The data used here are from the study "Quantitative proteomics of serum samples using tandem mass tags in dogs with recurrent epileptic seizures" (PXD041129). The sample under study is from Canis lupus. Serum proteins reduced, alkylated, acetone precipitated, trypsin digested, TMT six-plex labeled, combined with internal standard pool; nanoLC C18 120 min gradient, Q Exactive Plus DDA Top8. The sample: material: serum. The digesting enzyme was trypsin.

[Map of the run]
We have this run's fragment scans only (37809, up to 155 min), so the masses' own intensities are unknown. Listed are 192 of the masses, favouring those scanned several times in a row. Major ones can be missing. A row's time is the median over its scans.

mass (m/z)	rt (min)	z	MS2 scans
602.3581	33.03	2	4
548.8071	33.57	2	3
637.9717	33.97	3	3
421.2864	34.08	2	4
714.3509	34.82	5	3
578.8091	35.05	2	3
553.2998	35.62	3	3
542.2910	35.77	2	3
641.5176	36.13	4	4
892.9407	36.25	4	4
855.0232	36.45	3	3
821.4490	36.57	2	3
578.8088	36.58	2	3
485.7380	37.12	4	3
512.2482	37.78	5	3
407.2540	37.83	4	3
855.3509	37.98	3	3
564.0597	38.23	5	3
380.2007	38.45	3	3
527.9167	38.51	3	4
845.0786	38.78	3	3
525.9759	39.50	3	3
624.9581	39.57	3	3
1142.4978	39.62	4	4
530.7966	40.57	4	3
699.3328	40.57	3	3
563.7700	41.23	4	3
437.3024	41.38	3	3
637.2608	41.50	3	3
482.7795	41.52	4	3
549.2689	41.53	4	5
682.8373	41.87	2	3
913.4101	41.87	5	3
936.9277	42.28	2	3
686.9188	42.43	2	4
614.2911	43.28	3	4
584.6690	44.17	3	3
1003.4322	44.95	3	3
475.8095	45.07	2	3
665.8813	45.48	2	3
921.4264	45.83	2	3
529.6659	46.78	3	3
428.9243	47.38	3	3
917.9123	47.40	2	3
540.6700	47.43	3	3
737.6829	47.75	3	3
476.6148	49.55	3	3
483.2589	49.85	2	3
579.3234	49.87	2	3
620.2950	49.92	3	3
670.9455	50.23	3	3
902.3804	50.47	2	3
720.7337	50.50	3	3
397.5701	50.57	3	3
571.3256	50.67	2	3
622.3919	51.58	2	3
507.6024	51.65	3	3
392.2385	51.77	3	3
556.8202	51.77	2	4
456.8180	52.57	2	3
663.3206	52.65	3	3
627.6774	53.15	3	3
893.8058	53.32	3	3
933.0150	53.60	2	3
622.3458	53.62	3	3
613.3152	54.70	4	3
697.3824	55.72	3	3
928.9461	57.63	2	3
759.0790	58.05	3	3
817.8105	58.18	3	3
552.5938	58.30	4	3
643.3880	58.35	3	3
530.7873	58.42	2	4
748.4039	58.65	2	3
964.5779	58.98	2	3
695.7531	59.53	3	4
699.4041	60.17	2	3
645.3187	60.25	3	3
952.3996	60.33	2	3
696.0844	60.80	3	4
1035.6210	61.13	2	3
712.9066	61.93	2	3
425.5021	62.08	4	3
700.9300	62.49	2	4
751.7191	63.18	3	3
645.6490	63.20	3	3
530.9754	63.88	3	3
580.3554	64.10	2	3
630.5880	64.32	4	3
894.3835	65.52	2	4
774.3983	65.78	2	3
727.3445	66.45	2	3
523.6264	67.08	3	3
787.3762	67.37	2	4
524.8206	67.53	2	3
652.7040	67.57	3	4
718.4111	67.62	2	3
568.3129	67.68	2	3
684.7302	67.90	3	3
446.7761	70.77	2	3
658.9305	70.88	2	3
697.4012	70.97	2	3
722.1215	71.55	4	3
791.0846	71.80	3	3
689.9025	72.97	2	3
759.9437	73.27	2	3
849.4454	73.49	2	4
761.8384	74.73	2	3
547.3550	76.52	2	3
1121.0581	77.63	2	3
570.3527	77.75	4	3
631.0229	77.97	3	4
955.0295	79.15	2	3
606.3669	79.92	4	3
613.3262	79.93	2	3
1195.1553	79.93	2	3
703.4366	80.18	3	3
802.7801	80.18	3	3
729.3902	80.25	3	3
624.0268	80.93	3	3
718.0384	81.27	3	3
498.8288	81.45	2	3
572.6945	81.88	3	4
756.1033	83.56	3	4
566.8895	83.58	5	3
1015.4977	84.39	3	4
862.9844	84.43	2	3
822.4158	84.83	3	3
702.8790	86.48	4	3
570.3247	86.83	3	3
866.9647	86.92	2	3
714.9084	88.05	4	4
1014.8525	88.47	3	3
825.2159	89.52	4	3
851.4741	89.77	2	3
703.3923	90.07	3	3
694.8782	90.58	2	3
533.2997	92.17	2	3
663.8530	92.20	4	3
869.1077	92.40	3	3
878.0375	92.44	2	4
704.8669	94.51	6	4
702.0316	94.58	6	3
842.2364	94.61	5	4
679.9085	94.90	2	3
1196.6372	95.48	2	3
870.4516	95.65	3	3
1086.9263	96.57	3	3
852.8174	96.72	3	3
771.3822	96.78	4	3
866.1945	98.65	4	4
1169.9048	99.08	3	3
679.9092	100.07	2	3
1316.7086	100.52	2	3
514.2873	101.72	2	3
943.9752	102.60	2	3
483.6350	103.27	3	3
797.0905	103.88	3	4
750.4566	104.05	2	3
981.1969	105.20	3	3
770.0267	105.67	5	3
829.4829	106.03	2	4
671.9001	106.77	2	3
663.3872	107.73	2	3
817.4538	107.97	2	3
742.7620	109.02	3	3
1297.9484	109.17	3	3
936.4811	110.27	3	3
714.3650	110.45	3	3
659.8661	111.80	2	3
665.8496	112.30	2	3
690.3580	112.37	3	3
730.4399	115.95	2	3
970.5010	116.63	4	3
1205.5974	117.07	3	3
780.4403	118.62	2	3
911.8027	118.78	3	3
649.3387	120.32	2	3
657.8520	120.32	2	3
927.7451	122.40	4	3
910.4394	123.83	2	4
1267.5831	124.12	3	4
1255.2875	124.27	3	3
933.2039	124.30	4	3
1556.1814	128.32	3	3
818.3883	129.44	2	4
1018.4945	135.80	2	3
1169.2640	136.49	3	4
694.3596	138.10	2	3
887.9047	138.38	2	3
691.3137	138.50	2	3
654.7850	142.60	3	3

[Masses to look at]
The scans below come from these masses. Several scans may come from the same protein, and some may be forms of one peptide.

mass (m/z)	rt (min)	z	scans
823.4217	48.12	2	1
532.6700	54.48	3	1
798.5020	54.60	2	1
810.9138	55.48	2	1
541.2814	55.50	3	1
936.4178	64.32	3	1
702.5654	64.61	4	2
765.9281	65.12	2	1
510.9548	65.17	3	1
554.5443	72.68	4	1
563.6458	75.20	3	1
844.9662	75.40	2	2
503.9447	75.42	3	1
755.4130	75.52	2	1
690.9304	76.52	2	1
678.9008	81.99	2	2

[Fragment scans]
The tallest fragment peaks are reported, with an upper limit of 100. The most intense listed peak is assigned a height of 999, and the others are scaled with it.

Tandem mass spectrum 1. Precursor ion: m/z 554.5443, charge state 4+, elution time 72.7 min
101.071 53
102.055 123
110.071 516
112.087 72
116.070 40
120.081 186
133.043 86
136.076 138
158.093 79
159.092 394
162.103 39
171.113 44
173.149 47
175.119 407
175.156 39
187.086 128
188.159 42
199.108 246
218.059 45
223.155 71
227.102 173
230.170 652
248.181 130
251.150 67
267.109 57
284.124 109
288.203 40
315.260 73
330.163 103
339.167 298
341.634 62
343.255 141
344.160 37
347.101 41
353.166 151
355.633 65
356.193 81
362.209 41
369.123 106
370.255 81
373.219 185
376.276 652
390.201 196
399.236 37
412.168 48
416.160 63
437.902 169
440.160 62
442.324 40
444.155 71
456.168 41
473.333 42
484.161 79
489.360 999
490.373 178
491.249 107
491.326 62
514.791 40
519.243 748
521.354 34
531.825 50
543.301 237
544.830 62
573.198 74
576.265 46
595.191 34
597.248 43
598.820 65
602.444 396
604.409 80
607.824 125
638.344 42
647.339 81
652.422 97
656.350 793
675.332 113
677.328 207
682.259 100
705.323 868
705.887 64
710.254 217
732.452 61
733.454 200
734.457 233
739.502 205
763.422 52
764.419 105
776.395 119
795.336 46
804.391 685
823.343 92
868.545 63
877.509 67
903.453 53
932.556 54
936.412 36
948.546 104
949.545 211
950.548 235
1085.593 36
Best match: [TMT6plex]-C[Carbamidomethyl]EWVVPEGC[Carbamidomethyl]EHILK[TMT6plex] isolated at M+1
Confidence in the match: confident, 99%
Could also be: nothing close
Source protein: Complement component 4 binding protein alpha (LOC100855476, A0A8C0YYV5)
Fragment matches:
  376.276 y_1
  489.360 y_2
  602.444 y_3
  739.502 y_4
  370.255 y_4²⁺
  868.545 y_5
  514.791 y_6²⁺
  1085.593 y_7
  543.301 y_7²⁺
  607.824 y_8²⁺
  656.350 y_9²⁺
  437.902 y_9³⁺
  705.887 y_10²⁺
  390.201 b_1
  519.243 b_2
  705.323 b_3
  804.391 b_4
  903.453 b_5
  598.820 y_8-H2O²⁺
  647.339 y_9-H2O²⁺
  362.209 a_1
  491.249 a_2
  677.328 a_3
  776.395 a_4
  199.108 int PE-CO
  218.059 int GC[Carbamidomethyl]
  223.155 int HI-CO
  227.102 int PE
  251.150 int HI
  267.109 int EH
  284.124 int PEG
  347.101 int EGC[Carbamidomethyl]
  444.155 int PEGC[Carbamidomethyl]
  484.161 int GC[Carbamidomethyl]EH
  573.198 int PEGC[Carbamidomethyl]E
  710.254 int PEGC[Carbamidomethyl]EH
  102.055 E immonium
  110.071 H immonium
  133.043 C(cam) immonium
  159.092 W immonium
  230.170 tag ion

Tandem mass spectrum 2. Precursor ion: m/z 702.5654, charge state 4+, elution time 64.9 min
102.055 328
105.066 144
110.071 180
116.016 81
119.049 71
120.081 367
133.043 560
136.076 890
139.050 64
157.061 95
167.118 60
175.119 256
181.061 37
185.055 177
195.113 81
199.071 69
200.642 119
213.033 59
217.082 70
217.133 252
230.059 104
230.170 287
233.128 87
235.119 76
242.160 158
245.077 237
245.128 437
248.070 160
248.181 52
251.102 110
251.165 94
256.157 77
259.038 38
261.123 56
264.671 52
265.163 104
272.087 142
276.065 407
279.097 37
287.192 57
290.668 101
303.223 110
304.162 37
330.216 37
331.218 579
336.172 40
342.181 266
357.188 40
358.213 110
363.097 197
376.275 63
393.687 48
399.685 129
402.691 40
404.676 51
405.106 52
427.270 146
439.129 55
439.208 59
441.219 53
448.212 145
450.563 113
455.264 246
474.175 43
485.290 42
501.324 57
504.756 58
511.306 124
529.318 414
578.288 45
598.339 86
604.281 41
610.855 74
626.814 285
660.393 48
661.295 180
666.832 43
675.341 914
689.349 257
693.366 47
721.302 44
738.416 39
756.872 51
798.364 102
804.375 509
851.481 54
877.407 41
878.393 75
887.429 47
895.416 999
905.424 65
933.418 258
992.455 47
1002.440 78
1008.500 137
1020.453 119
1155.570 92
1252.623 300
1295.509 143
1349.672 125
Best match: [TMT6plex]-TPTC[Carbamidomethyl]DESC[Carbamidomethyl]DYPPFLPHGYHER
Confidence in the match: confident, 99%
Could also be: nothing close
Source protein: Complement component 4 binding protein alpha (LOC100855476, A0A8C0YYV5)
Fragment matches:
  175.119 y_1
  304.162 y_2
  441.219 y_3
  604.281 y_4
  798.364 y_6
  399.685 y_6²⁺
  895.416 y_7
  448.212 y_7²⁺
  1008.500 y_8
  504.756 y_8²⁺
  1155.570 y_9
  578.288 y_9²⁺
  1252.623 y_10
  626.814 y_10²⁺
  1349.672 y_11
  675.341 y_11²⁺
  450.563 y_11³⁺
  756.872 y_12²⁺
  1002.440 y_16²⁺
  331.218 b_1
  529.318 b_3
  689.349 b_4
  804.375 b_5
  933.418 b_6
  1020.453 b_7
  1295.509 b_9
  877.407 y_7-H2O
  439.208 y_7-H2O²⁺
  666.832 y_11-NH3²⁺
  511.306 b_3-H2O
  303.223 a_1
  501.324 a_3
  905.424 a_6
  992.455 a_7
  167.118 int PP-CO
  195.113 int PP
  199.071 int ES-H2O
  217.082 int ES
  217.133 int PF-CO
  230.059 int SC[Carbamidomethyl]-H2O
  233.128 int YP-CO
  235.119 int PH
  245.077 int DE
  245.128 int PF
  248.070 int SC[Carbamidomethyl]
  251.102 int DY-CO
  261.123 int YP
  276.065 int C[Carbamidomethyl]D
  279.097 int DY
  342.181 int PPF
  358.213 int PFL
  363.097 int SC[Carbamidomethyl]D
  405.106 int C[Carbamidomethyl]DE
  439.129 int C[Carbamidomethyl]DY
  455.264 int PPFL
  721.302 int PHGYHE
  102.055 E immonium
  110.071 H immonium
  120.081 F immonium
  133.043 C(cam) immonium
  136.076 Y immonium
  230.170 tag ion

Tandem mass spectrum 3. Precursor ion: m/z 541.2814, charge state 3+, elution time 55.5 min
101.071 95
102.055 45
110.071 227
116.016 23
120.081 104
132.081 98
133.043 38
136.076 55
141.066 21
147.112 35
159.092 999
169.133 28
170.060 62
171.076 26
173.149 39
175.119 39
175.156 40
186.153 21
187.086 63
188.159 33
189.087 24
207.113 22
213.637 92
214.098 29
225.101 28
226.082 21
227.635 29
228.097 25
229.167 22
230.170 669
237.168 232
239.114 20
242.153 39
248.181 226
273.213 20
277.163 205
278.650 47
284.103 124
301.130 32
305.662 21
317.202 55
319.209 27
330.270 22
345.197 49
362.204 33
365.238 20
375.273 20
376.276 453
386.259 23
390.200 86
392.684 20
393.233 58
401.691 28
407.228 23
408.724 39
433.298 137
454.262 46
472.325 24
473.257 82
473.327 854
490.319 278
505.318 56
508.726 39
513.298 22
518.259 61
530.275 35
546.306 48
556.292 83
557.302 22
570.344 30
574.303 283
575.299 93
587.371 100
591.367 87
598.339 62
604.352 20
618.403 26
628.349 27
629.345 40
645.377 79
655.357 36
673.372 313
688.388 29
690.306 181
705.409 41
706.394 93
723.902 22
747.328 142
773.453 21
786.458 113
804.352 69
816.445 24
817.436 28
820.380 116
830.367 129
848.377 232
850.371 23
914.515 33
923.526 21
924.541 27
Best match: [TMT6plex]-C[Carbamidomethyl]QGDGTWNPK[TMT6plex] isolated at M+1
Confidence in the match: confident, 99%
Could also be: nothing close
Source protein: Complement component 4 binding protein alpha (LOC100855476, A0A8C0YYV5)
Fragment matches:
  376.276 y_1
  473.327 y_2
  237.168 y_2²⁺
  587.371 y_3
  773.453 y_4
  390.200 b_1
  518.259 b_2
  690.306 b_4
  747.328 b_5
  848.377 b_6
  570.344 y_3-NH3
  830.367 b_6-H2O
  362.204 a_1
  820.380 a_6
  101.071 Q immonium
  133.043 C(cam) immonium
  159.092 W immonium
  230.170 tag ion

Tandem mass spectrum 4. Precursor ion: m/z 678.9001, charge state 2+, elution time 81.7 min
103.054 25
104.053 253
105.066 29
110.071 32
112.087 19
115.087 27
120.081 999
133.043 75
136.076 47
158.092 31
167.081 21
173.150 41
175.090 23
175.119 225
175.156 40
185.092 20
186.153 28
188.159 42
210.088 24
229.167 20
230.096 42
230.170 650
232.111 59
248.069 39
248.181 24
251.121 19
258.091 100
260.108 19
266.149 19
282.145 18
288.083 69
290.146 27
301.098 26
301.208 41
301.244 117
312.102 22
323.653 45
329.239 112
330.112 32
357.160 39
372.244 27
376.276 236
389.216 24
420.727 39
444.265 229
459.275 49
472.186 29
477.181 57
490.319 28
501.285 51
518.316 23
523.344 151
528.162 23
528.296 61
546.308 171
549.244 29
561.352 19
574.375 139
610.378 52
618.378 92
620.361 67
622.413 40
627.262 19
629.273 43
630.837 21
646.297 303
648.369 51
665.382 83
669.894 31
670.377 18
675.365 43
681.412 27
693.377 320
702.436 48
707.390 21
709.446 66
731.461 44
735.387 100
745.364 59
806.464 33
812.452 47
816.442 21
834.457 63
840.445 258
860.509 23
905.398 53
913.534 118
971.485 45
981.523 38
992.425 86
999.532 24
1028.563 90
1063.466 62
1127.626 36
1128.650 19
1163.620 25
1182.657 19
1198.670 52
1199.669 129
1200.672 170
Best match: [TMT6plex]-VN[Deamidated]GFSVFK[TMT6plex]
Confidence in the match: confident, 99%
Could also be: nothing close
Source protein: Complement component 4 binding protein alpha (LOC100855476, A0A8C0YYV5)
Fragment matches:
  376.276 y_1
  523.344 y_2
  622.413 y_3
  709.446 y_4
  913.534 y_6
  1028.563 y_7
  329.239 b_1
  444.265 b_2
  501.285 b_3
  735.387 b_5
  834.457 b_6
  981.523 b_7
  816.442 b_6-H2O
  301.244 a_1
  707.390 a_5
  806.464 a_6
  669.894 p-H2O²⁺
  120.081 F immonium
  230.170 tag ion

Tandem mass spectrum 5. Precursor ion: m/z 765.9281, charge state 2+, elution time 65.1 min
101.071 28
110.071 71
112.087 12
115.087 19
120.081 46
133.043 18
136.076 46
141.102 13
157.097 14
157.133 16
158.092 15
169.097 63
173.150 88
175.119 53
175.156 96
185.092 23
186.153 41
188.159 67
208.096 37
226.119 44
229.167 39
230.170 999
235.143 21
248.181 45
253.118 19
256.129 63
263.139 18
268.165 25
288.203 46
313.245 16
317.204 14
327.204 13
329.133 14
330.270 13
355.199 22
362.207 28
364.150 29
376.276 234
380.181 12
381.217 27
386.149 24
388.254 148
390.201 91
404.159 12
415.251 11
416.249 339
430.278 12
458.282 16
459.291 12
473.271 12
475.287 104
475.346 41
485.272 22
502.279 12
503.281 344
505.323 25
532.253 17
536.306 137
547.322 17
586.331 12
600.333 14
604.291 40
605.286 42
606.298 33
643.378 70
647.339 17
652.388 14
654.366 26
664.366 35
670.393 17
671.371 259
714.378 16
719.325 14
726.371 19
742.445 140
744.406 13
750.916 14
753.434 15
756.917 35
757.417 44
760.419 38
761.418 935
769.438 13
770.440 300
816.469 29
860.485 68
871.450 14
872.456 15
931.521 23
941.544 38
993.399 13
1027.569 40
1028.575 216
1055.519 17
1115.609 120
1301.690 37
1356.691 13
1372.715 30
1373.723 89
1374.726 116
Best match: [TMT6plex]-WSPAVPQC[Carbamidomethyl]K[TMT6plex]
Confidence in the match: confident, 99%
Could also be: nothing close
Source protein: Complement component 4 binding protein alpha (LOC100855476, A0A8C0YYV5)
Fragment matches:
  376.276 y_1
  536.306 y_2
  664.366 y_3
  761.418 y_4
  381.217 y_4²⁺
  860.485 y_5
  931.521 y_6
  1028.575 y_7
  1115.609 y_8
  416.249 b_1
  503.281 b_2
  600.333 b_3
  671.371 b_4
  770.440 b_5
  647.339 y_3-NH3
  485.272 b_2-H2O
  388.254 a_1
  475.287 a_2
  643.378 a_4
  742.445 a_5
  756.917 p-H2O²⁺
  757.417 p-NH3²⁺
  141.102 int PA-CO
  157.097 int SP-CO
  169.097 int PA
  185.092 int SP
  226.119 int PQ
  256.129 int SPA
  268.165 int PAV
  355.199 int SPAV
  386.149 int PQC[Carbamidomethyl]
  101.071 Q immonium
  133.043 C(cam) immonium
  230.170 tag ion

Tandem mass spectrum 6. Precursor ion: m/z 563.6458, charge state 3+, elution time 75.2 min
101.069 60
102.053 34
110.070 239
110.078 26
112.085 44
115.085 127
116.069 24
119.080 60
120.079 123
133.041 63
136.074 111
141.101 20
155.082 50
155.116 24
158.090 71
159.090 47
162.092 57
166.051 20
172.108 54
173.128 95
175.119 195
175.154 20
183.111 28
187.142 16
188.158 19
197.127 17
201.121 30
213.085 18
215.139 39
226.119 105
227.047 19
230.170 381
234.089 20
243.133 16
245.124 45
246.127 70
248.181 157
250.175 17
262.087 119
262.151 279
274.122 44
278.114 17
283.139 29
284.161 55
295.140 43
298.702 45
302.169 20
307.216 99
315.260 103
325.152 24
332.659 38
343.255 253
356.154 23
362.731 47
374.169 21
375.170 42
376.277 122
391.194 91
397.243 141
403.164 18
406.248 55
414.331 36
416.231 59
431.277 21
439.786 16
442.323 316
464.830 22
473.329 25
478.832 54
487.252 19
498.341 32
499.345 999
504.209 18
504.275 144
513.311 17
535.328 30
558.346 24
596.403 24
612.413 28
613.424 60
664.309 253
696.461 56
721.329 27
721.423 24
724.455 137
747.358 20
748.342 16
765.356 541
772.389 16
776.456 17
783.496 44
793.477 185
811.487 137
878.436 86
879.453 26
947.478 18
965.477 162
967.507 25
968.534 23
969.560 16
Best match: [TMT6plex]-LVGPQSITC[Carbamidomethyl]LESR
Confidence in the match: confident, 99%
Could also be: nothing close
Source protein: Complement component 4 binding protein alpha (LOC100855476, A0A8C0YYV5)
Fragment matches:
  175.119 y_1
  262.151 y_2
  391.194 y_3
  504.275 y_4
  664.309 y_5
  332.659 y_5²⁺
  765.356 y_6
  878.436 y_7
  965.477 y_8
  343.255 b_1
  442.323 b_2
  499.345 b_3
  596.403 b_4
  724.455 b_5
  811.487 b_6
  158.090 y_1-NH3
  245.124 y_2-NH3
  374.169 y_3-NH3
  487.252 y_4-NH3
  793.477 b_6-H2O
  315.260 a_1
  414.331 a_2
  696.461 a_5
  783.496 a_6
  155.082 int GP
  173.128 int SI-CO
  183.111 int SI-H2O
  197.127 int IT-H2O
  201.121 int SI
  215.139 int IT
  226.119 int PQ
  234.089 int TC[Carbamidomethyl]-CO
  243.133 int LE
  246.127 int C[Carbamidomethyl]L-CO
  262.087 int TC[Carbamidomethyl]
  274.122 int C[Carbamidomethyl]L
  283.139 int GPQ
  284.161 int SIT-H2O
  302.169 int SIT
  375.170 int ITC[Carbamidomethyl]
  403.164 int C[Carbamidomethyl]LE
  504.209 int TC[Carbamidomethyl]LE
  230.170 tag ion

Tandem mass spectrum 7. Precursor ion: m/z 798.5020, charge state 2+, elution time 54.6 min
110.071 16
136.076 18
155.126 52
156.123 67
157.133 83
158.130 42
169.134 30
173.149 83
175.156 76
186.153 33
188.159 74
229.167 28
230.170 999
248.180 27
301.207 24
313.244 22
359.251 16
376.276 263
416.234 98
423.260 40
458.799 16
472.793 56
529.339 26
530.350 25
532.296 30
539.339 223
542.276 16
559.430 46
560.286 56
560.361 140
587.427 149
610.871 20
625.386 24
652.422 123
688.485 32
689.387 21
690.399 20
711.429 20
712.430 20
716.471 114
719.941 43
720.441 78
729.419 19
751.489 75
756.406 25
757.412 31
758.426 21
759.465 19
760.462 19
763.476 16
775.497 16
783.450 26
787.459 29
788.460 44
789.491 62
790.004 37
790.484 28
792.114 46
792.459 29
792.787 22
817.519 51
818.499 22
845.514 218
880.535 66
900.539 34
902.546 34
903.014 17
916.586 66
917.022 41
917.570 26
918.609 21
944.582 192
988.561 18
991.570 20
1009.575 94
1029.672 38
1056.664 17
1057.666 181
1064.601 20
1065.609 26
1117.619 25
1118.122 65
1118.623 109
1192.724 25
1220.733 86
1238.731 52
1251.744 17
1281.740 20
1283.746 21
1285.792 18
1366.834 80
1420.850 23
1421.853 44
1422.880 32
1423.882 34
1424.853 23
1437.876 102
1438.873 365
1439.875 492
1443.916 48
Best match: [TMT6plex]-K[TMT6plex]EEVIYK[TMT6plex]
Confidence in the match: confident, 99%
Could also be: nothing close
Source protein: Complement component 4 binding protein alpha (LOC100855476, A0A8C0YYV5)
Fragment matches:
  376.276 y_1
  539.339 y_2
  652.422 y_3
  751.489 y_4
  880.535 y_5
  1009.575 y_6
  587.427 b_1
  716.471 b_2
  845.514 b_3
  944.582 b_4
  472.793 b_4²⁺
  1057.666 b_5
  529.339 b_5²⁺
  1220.733 b_6
  610.871 b_6²⁺
  359.251 y_1-NH3
  991.570 y_6-H2O
  559.430 a_1
  817.519 a_3
  916.586 a_4
  1029.672 a_5
  789.491 p-H2O²⁺
  136.076 Y immonium
  230.170 tag ion

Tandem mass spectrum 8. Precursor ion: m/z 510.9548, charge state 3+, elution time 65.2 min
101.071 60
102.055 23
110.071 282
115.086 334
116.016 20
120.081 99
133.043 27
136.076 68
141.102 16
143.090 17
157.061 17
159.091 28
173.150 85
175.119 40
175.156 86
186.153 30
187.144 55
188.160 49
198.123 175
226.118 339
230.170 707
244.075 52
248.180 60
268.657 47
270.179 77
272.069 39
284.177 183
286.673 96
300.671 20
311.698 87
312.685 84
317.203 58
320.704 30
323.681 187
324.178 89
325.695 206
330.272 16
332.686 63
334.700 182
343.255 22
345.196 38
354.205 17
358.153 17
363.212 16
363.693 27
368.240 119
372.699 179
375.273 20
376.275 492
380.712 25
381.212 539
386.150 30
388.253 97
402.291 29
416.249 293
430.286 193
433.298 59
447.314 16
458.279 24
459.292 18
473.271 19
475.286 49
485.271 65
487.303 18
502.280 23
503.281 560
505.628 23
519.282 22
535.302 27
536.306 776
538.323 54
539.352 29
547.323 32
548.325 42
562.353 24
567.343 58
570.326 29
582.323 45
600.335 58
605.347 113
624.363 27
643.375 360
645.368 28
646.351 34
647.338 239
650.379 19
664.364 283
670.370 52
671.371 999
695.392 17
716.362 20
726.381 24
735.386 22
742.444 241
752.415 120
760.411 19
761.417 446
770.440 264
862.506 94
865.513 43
The same neutral mass as scan 5, at another charge and at about the same time. Shared peaks include scan 5's b_3, b_4, b_5, y_1, y_2, y_3, y_4 and y_4²⁺.
Best match: [TMT6plex]-WSPAVPQC[Carbamidomethyl]K[TMT6plex]
Confidence in the match: confident, 99%
Could also be: nothing close
Source protein: Complement component 4 binding protein alpha (LOC100855476, A0A8C0YYV5)
Fragment matches:
  376.275 y_1
  536.306 y_2
  268.657 y_2²⁺
  664.364 y_3
  332.686 y_3²⁺
  761.417 y_4
  381.212 y_4²⁺
  416.249 b_1
  503.281 b_2
  600.335 b_3
  671.371 b_4
  770.440 b_5
  519.282 y_2-NH3
  646.351 y_3-H2O
  647.338 y_3-NH3
  372.699 y_4-NH3²⁺
  485.271 b_2-H2O
  582.323 b_3-H2O
  388.253 a_1
  475.286 a_2
  643.375 a_4
  742.444 a_5
  198.123 int PQ-CO
  226.118 int PQ
  386.150 int PQC[Carbamidomethyl]
  101.071 Q immonium
  133.043 C(cam) immonium
  159.091 W immonium
  230.170 tag ion

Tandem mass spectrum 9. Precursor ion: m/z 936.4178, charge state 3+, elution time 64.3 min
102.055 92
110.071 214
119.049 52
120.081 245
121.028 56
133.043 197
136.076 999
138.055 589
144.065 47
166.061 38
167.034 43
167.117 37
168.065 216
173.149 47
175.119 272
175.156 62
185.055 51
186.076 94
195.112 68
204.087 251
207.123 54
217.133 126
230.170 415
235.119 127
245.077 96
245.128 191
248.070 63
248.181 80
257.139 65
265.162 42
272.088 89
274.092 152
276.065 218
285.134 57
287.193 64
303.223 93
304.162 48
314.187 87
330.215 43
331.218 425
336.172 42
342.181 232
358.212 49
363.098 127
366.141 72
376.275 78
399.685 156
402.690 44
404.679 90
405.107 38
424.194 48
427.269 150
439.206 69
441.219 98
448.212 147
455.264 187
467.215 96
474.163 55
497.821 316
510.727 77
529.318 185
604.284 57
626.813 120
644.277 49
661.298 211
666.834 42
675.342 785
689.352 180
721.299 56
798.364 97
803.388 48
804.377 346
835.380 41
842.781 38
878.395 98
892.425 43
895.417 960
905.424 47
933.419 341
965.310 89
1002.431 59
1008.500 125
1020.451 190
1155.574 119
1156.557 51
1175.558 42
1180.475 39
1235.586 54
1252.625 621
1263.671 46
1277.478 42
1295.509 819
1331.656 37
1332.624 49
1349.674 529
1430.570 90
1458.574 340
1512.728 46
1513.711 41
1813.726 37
Same neutral mass as scan 2, at another charge. Recurring here: scan 2's y_7²⁺, y_8, y_9, y_10, y_10²⁺, y_11, y_11²⁺ and y_16²⁺.
Best match: [TMT6plex]-TPTC[Carbamidomethyl]DESC[Carbamidomethyl]DYPPFLPHGYHER
Confidence in the match: confident, 99%
Could also be: nothing close
Source protein: Complement component 4 binding protein alpha (LOC100855476, A0A8C0YYV5)
Fragment matches:
  175.119 y_1
  304.162 y_2
  441.219 y_3
  604.284 y_4
  661.298 y_5
  798.364 y_6
  399.685 y_6²⁺
  895.417 y_7
  448.212 y_7²⁺
  1008.500 y_8
  1155.574 y_9
  1252.625 y_10
  626.813 y_10²⁺
  1349.674 y_11
  675.342 y_11²⁺
  1512.728 y_12
  1002.431 y_16²⁺
  331.218 b_1
  529.318 b_3
  689.352 b_4
  804.377 b_5
  933.419 b_6
  1020.451 b_7
  1180.475 b_8
  1295.509 b_9
  1458.574 b_10
  424.194 y_3-NH3
  644.277 y_5-NH3
  878.395 y_7-NH3
  439.206 y_7-H2O²⁺
  1235.586 y_10-NH3
  1331.656 y_11-H2O
  666.834 y_11-NH3²⁺
  303.223 a_1
  905.424 a_6
  1430.570 a_10
  167.117 int PP-CO
  195.112 int PP
  207.123 int PH-CO
  217.133 int PF-CO
  235.119 int PH
  245.077 int DE
  245.128 int PF
  248.070 int SC[Carbamidomethyl]
  276.065 int C[Carbamidomethyl]D
  342.181 int PPF
  358.212 int PFL
  363.098 int SC[Carbamidomethyl]D
  405.107 int C[Carbamidomethyl]DE
  455.264 int PPFL
  474.163 int PTC[Carbamidomethyl]D
  102.055 E immonium
  110.071 H immonium
  120.081 F immonium
  133.043 C(cam) immonium
  136.076 Y immonium
  230.170 tag ion

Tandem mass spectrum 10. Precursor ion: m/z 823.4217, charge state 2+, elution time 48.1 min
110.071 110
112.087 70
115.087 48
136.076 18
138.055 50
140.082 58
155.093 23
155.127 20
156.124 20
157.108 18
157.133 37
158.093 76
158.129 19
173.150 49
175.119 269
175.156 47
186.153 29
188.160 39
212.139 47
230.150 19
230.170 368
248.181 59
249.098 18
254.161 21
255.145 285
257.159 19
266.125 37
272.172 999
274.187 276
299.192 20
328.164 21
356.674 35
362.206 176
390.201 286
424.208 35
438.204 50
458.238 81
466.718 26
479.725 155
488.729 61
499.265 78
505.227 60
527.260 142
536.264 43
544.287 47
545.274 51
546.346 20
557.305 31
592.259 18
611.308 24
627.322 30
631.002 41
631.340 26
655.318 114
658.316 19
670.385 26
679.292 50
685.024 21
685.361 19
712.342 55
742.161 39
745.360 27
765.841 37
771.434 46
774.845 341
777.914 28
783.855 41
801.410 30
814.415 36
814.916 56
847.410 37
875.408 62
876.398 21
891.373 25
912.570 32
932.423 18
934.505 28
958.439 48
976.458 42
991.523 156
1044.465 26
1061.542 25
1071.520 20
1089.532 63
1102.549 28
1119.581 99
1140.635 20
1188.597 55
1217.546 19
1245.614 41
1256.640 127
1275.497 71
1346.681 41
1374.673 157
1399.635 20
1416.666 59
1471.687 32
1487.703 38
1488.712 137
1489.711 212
Best match: [TMT6plex]-C[Carbamidomethyl]HQGYTLVGEPR
Confidence in the match: confident, 99%
Could also be: nothing close
Source protein: Complement component 4 binding protein alpha (LOC100855476, A0A8C0YYV5)
Fragment matches:
  175.119 y_1
  272.172 y_2
  458.238 y_4
  557.305 y_5
  670.385 y_6
  771.434 y_7
  934.505 y_8
  991.523 y_9
  1119.581 y_10
  1256.640 y_11
  390.201 b_1
  527.260 b_2
  655.318 b_3
  712.342 b_4
  875.408 b_5
  976.458 b_6
  488.729 b_6²⁺
  1089.532 b_7
  545.274 b_7²⁺
  1188.597 b_8
  1245.614 b_9
  1374.673 b_10
  157.108 y_1-H2O
  158.093 y_1-NH3
  254.161 y_2-H2O
  255.145 y_2-NH3
  1102.549 y_10-NH3
  958.439 b_6-H2O
  479.725 b_6-H2O²⁺
  1071.520 b_7-H2O
  536.264 b_7-H2O²⁺
  362.206 a_1
  499.265 a_2
  627.322 a_3
  847.410 a_5
  1061.542 a_7
  1346.681 a_10
  814.415 p-H2O²⁺
  814.916 p-NH3²⁺
  266.125 int HQ
  110.071 H immonium
  112.087 R-NH3 immonium
  136.076 Y immonium
  230.170 tag ion

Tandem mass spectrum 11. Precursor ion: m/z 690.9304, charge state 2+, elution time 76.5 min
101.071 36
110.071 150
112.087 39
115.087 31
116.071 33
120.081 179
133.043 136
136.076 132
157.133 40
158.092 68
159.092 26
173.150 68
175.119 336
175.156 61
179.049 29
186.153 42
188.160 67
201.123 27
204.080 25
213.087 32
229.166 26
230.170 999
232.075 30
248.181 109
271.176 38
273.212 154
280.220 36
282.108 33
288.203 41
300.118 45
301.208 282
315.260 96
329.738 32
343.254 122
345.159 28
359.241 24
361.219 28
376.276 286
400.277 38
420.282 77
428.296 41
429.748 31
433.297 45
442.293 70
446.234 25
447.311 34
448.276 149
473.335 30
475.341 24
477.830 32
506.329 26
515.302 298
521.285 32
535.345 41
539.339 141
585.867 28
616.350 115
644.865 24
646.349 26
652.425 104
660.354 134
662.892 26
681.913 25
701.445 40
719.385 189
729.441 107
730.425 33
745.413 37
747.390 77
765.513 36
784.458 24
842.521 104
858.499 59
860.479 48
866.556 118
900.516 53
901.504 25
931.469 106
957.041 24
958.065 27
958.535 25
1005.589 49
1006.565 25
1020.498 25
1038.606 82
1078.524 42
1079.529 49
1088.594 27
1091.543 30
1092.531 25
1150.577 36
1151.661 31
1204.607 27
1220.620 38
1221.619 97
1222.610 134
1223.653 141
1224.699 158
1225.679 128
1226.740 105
Best match: [TMT6plex]-LGDTILYK[TMT6plex]
Confidence in the match: confident, 99%
Could also be: nothing close
Source protein: Complement component 4 binding protein alpha (LOC100855476, A0A8C0YYV5)
Fragment matches:
  376.276 y_1
  539.339 y_2
  652.425 y_3
  765.513 y_4
  866.556 y_5
  1038.606 y_7
  343.254 b_1
  400.277 b_2
  515.302 b_3
  616.350 b_4
  729.441 b_5
  842.521 b_6
  1005.589 b_7
  315.260 a_1
  701.445 a_5
  136.076 Y immonium
  230.170 tag ion

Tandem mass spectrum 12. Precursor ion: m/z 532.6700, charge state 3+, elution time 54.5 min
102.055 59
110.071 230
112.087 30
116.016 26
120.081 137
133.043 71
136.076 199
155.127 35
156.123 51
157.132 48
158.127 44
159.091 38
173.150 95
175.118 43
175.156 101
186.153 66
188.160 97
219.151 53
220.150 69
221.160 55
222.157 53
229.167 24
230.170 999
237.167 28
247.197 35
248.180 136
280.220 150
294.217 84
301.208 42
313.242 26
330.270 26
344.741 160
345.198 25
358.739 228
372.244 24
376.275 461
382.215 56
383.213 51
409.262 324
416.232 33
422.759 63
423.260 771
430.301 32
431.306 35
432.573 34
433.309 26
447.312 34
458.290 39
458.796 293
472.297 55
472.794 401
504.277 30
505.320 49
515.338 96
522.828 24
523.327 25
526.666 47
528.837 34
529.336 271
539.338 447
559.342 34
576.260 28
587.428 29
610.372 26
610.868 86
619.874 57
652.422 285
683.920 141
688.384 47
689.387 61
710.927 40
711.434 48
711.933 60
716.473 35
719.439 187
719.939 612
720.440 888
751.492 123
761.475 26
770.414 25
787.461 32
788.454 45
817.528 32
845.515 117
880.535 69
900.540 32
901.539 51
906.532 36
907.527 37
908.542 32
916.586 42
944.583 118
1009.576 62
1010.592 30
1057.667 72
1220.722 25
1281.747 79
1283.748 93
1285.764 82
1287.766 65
Same neutral mass as scan 7, at another charge and at about the same time. The peaks in common include that scan's b_6, b_6²⁺, y_1, y_2, y_3, y_4, y_5 and y_6.
Best match: [TMT6plex]-K[TMT6plex]EEVIYK[TMT6plex]
Confidence in the match: confident, 99%
Could also be: nothing close
Source protein: Complement component 4 binding protein alpha (LOC100855476, A0A8C0YYV5)
Fragment matches:
  376.275 y_1
  539.338 y_2
  652.422 y_3
  751.492 y_4
  880.535 y_5
  1009.576 y_6
  587.428 b_1
  294.217 b_1²⁺
  716.473 b_2
  358.739 b_2²⁺
  845.515 b_3
  423.260 b_3²⁺
  944.583 b_4
  472.794 b_4²⁺
  1057.667 b_5
  529.336 b_5²⁺
  1220.722 b_6
  610.868 b_6²⁺
  916.586 a_4
  526.666 p-H2O³⁺
  102.055 E immonium
  136.076 Y immonium
  230.170 tag ion

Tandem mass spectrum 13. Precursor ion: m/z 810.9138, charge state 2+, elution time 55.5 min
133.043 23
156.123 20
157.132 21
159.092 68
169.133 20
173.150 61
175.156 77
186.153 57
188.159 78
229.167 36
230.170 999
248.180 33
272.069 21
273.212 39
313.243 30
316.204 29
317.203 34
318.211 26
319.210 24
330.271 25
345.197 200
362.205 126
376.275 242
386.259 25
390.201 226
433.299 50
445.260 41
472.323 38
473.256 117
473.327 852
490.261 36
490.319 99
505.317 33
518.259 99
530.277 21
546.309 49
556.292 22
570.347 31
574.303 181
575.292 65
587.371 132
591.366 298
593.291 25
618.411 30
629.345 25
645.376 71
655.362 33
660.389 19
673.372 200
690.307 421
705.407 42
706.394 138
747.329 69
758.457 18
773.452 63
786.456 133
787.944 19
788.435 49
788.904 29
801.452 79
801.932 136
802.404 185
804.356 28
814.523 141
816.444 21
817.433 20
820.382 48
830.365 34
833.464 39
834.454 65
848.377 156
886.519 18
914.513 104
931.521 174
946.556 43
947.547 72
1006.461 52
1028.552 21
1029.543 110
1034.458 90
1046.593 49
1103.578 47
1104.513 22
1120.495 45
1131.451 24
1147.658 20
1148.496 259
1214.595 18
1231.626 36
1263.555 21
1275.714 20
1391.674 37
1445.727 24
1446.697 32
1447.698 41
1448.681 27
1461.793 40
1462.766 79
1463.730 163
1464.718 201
Best match: [TMT6plex]-C[Carbamidomethyl]QGDGTWNPK[TMT6plex]
Confidence in the match: confident, 99%
Could also be: nothing close
Source protein: Complement component 4 binding protein alpha (LOC100855476, A0A8C0YYV5)
Fragment matches:
  376.275 y_1
  473.327 y_2
  587.371 y_3
  773.452 y_4
  931.521 y_6
  1103.578 y_8
  1231.626 y_9
  390.201 b_1
  518.259 b_2
  690.307 b_4
  747.329 b_5
  848.377 b_6
  1034.458 b_7
  1148.496 b_8
  570.347 y_3-NH3
  1214.595 y_9-NH3
  830.365 b_6-H2O
  362.205 a_1
  490.261 a_2
  820.382 a_6
  1006.461 a_7
  802.404 p-NH3²⁺
  133.043 C(cam) immonium
  159.092 W immonium
  230.170 tag ion

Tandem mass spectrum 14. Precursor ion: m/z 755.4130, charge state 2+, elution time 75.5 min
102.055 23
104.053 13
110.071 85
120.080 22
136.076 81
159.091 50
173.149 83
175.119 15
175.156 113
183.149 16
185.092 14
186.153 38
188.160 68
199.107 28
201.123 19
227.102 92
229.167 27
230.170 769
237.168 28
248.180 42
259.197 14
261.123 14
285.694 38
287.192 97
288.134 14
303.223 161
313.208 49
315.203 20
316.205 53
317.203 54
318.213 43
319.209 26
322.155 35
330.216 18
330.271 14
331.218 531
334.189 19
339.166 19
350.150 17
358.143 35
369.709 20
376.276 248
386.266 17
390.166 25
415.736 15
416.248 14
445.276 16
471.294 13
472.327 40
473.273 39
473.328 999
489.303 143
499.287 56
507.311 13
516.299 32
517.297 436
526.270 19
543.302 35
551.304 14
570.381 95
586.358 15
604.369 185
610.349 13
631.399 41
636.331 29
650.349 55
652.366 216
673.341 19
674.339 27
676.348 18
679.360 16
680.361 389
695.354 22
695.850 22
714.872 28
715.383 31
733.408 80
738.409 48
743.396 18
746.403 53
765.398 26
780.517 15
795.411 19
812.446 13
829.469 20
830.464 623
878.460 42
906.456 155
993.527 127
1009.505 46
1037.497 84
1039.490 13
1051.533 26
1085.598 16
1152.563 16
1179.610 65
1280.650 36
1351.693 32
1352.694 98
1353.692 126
Best match: [TMT6plex]-TWYPEMPK[TMT6plex]
Confidence in the match: confident, 99%
Could also be: nothing close
Source protein: Complement component 4 binding protein alpha (LOC100855476, A0A8C0YYV5)
Fragment matches:
  376.276 y_1
  473.328 y_2
  604.369 y_3
  733.408 y_4
  830.464 y_5
  415.736 y_5²⁺
  993.527 y_6
  1179.610 y_7
  331.218 b_1
  517.297 b_2
  680.361 b_3
  906.456 b_5
  1037.497 b_6
  586.358 y_3-H2O
  812.446 y_5-H2O
  499.287 b_2-H2O
  303.223 a_1
  489.303 a_2
  652.366 a_3
  878.460 a_5
  1009.505 a_6
  746.403 p-H2O²⁺
  199.107 int PE-CO
  227.102 int PE
  261.123 int YP
  322.155 int WY-CO
  350.150 int WY
  358.143 int PEM
  390.166 int YPE
  102.055 E immonium
  104.053 M immonium
  136.076 Y immonium
  159.091 W immonium
  230.170 tag ion

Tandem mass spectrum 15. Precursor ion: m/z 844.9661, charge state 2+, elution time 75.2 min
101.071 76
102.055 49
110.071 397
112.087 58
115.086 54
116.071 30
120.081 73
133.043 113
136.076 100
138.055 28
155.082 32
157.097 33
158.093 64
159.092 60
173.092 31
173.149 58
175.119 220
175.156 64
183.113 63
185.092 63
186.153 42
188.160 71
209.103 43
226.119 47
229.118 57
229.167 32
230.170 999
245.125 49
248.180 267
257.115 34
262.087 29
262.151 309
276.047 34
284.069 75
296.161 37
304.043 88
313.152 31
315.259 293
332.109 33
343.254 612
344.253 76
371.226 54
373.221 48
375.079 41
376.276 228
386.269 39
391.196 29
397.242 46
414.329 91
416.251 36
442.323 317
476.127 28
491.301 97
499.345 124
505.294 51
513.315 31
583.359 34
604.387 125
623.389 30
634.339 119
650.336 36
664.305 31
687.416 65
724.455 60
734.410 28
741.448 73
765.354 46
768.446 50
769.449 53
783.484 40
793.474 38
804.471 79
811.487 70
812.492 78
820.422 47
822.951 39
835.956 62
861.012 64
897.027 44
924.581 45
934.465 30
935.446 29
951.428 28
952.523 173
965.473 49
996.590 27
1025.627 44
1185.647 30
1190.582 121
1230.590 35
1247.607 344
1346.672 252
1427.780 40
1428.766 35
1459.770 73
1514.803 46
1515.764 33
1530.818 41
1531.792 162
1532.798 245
Same neutral mass as scan 6, at another charge and at about the same time. The peaks in common include that scan's b_5, b_6, y_1, y_2, y_3, y_5, y_6 and y_8.
Best match: [TMT6plex]-LVGPQSITC[Carbamidomethyl]LESR
Confidence in the match: confident, 99%
Could also be: nothing close
Source protein: Complement component 4 binding protein alpha (LOC100855476, A0A8C0YYV5)
Fragment matches:
  175.119 y_1
  262.151 y_2
  391.196 y_3
  664.305 y_5
  765.354 y_6
  965.473 y_8
  1190.582 y_10
  1247.607 y_11
  1346.672 y_12
  343.254 b_1
  442.323 b_2
  499.345 b_3
  724.455 b_5
  811.487 b_6
  1025.627 b_8
  1185.647 b_9
  1427.780 b_11
  1514.803 b_12
  158.093 y_1-NH3
  245.125 y_2-NH3
  1230.590 y_11-NH3
  793.474 b_6-H2O
  315.259 a_1
  414.329 a_2
  835.956 p-H2O²⁺
  313.152 int PQS
  101.071 Q immonium
  102.055 E immonium
  112.087 R-NH3 immonium
  133.043 C(cam) immonium
  230.170 tag ion

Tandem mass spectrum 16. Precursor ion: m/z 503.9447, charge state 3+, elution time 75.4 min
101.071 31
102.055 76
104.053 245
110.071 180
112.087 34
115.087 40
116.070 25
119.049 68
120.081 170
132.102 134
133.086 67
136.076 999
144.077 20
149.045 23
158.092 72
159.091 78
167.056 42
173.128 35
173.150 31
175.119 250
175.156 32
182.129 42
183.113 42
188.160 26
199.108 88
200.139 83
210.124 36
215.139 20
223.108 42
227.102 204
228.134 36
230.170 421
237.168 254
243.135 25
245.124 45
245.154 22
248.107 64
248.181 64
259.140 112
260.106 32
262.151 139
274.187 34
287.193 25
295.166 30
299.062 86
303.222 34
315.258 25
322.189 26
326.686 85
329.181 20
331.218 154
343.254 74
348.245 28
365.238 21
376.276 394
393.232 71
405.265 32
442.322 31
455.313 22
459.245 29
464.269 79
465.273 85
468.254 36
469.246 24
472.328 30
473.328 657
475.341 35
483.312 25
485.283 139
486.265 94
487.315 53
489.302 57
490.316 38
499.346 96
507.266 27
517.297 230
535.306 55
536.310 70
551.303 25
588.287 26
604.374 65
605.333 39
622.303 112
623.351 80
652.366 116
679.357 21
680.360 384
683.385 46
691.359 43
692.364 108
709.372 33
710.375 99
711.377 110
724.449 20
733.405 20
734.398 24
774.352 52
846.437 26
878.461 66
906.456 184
Same neutral mass as scan 14, in a different charge state and at about the same time. Recurring here: that scan's b_1, b_2, b_3, b_5, y_1, y_2, y_3 and y_4.
Best match: [TMT6plex]-TWYPEMPK[TMT6plex]
Confidence in the match: confident, 99%
Could also be: nothing close
Source protein: Complement component 4 binding protein alpha (LOC100855476, A0A8C0YYV5)
Fragment matches:
  376.276 y_1
  473.328 y_2
  237.168 y_2²⁺
  604.374 y_3
  733.405 y_4
  331.218 b_1
  517.297 b_2
  680.360 b_3
  906.456 b_5
  303.222 a_1
  489.302 a_2
  652.366 a_3
  878.461 a_5
  199.108 int PE-CO
  227.102 int PE
  102.055 E immonium
  104.053 M immonium
  136.076 Y immonium
  159.091 W immonium
  230.170 tag ion

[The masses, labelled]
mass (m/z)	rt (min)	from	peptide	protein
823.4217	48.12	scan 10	[TMT6plex]-C[Carbamidomethyl]HQGYTLVGEPR	Complement component 4 binding protein alpha (A0A8C0YYV5)
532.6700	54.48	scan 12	[TMT6plex]-K[TMT6plex]EEVIYK[TMT6plex]	Complement component 4 binding protein alpha (A0A8C0YYV5)
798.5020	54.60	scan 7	[TMT6plex]-K[TMT6plex]EEVIYK[TMT6plex]	Complement component 4 binding protein alpha (A0A8C0YYV5)
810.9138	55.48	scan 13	[TMT6plex]-C[Carbamidomethyl]QGDGTWNPK[TMT6plex]	Complement component 4 binding protein alpha (A0A8C0YYV5)
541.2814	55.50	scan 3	[TMT6plex]-C[Carbamidomethyl]QGDGTWNPK[TMT6plex] isolated at M+1	Complement component 4 binding protein alpha (A0A8C0YYV5)
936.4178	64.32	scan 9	[TMT6plex]-TPTC[Carbamidomethyl]DESC[Carbamidomethyl]DYPPFLPHGYHER	Complement component 4 binding protein alpha (A0A8C0YYV5)
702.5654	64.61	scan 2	[TMT6plex]-TPTC[Carbamidomethyl]DESC[Carbamidomethyl]DYPPFLPHGYHER	Complement component 4 binding protein alpha (A0A8C0YYV5)
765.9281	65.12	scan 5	[TMT6plex]-WSPAVPQC[Carbamidomethyl]K[TMT6plex]	Complement component 4 binding protein alpha (A0A8C0YYV5)
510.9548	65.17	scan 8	[TMT6plex]-WSPAVPQC[Carbamidomethyl]K[TMT6plex]	Complement component 4 binding protein alpha (A0A8C0YYV5)
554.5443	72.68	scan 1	[TMT6plex]-C[Carbamidomethyl]EWVVPEGC[Carbamidomethyl]EHILK[TMT6plex] isolated at M+1	Complement component 4 binding protein alpha (A0A8C0YYV5)
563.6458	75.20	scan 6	[TMT6plex]-LVGPQSITC[Carbamidomethyl]LESR	Complement component 4 binding protein alpha (A0A8C0YYV5)
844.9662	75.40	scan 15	[TMT6plex]-LVGPQSITC[Carbamidomethyl]LESR	Complement component 4 binding protein alpha (A0A8C0YYV5)
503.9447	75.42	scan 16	[TMT6plex]-TWYPEMPK[TMT6plex]	Complement component 4 binding protein alpha (A0A8C0YYV5)
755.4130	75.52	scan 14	[TMT6plex]-TWYPEMPK[TMT6plex]	Complement component 4 binding protein alpha (A0A8C0YYV5)
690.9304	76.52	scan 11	[TMT6plex]-LGDTILYK[TMT6plex]	Complement component 4 binding protein alpha (A0A8C0YYV5)
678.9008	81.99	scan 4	[TMT6plex]-VN[Deamidated]GFSVFK[TMT6plex]	Complement component 4 binding protein alpha (A0A8C0YYV5)

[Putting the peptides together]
- Scans 1, 2, 3, 4, 5, 6, 7, 8, 9, 10, 11, 12, 13, 14, 15 and 16: 10 peptides of Complement component 4 binding protein alpha (LOC100855476, A0A8C0YYV5). These scans cover residues 399-406, 417-474, 482-490 and 526-560 of its 606 residues.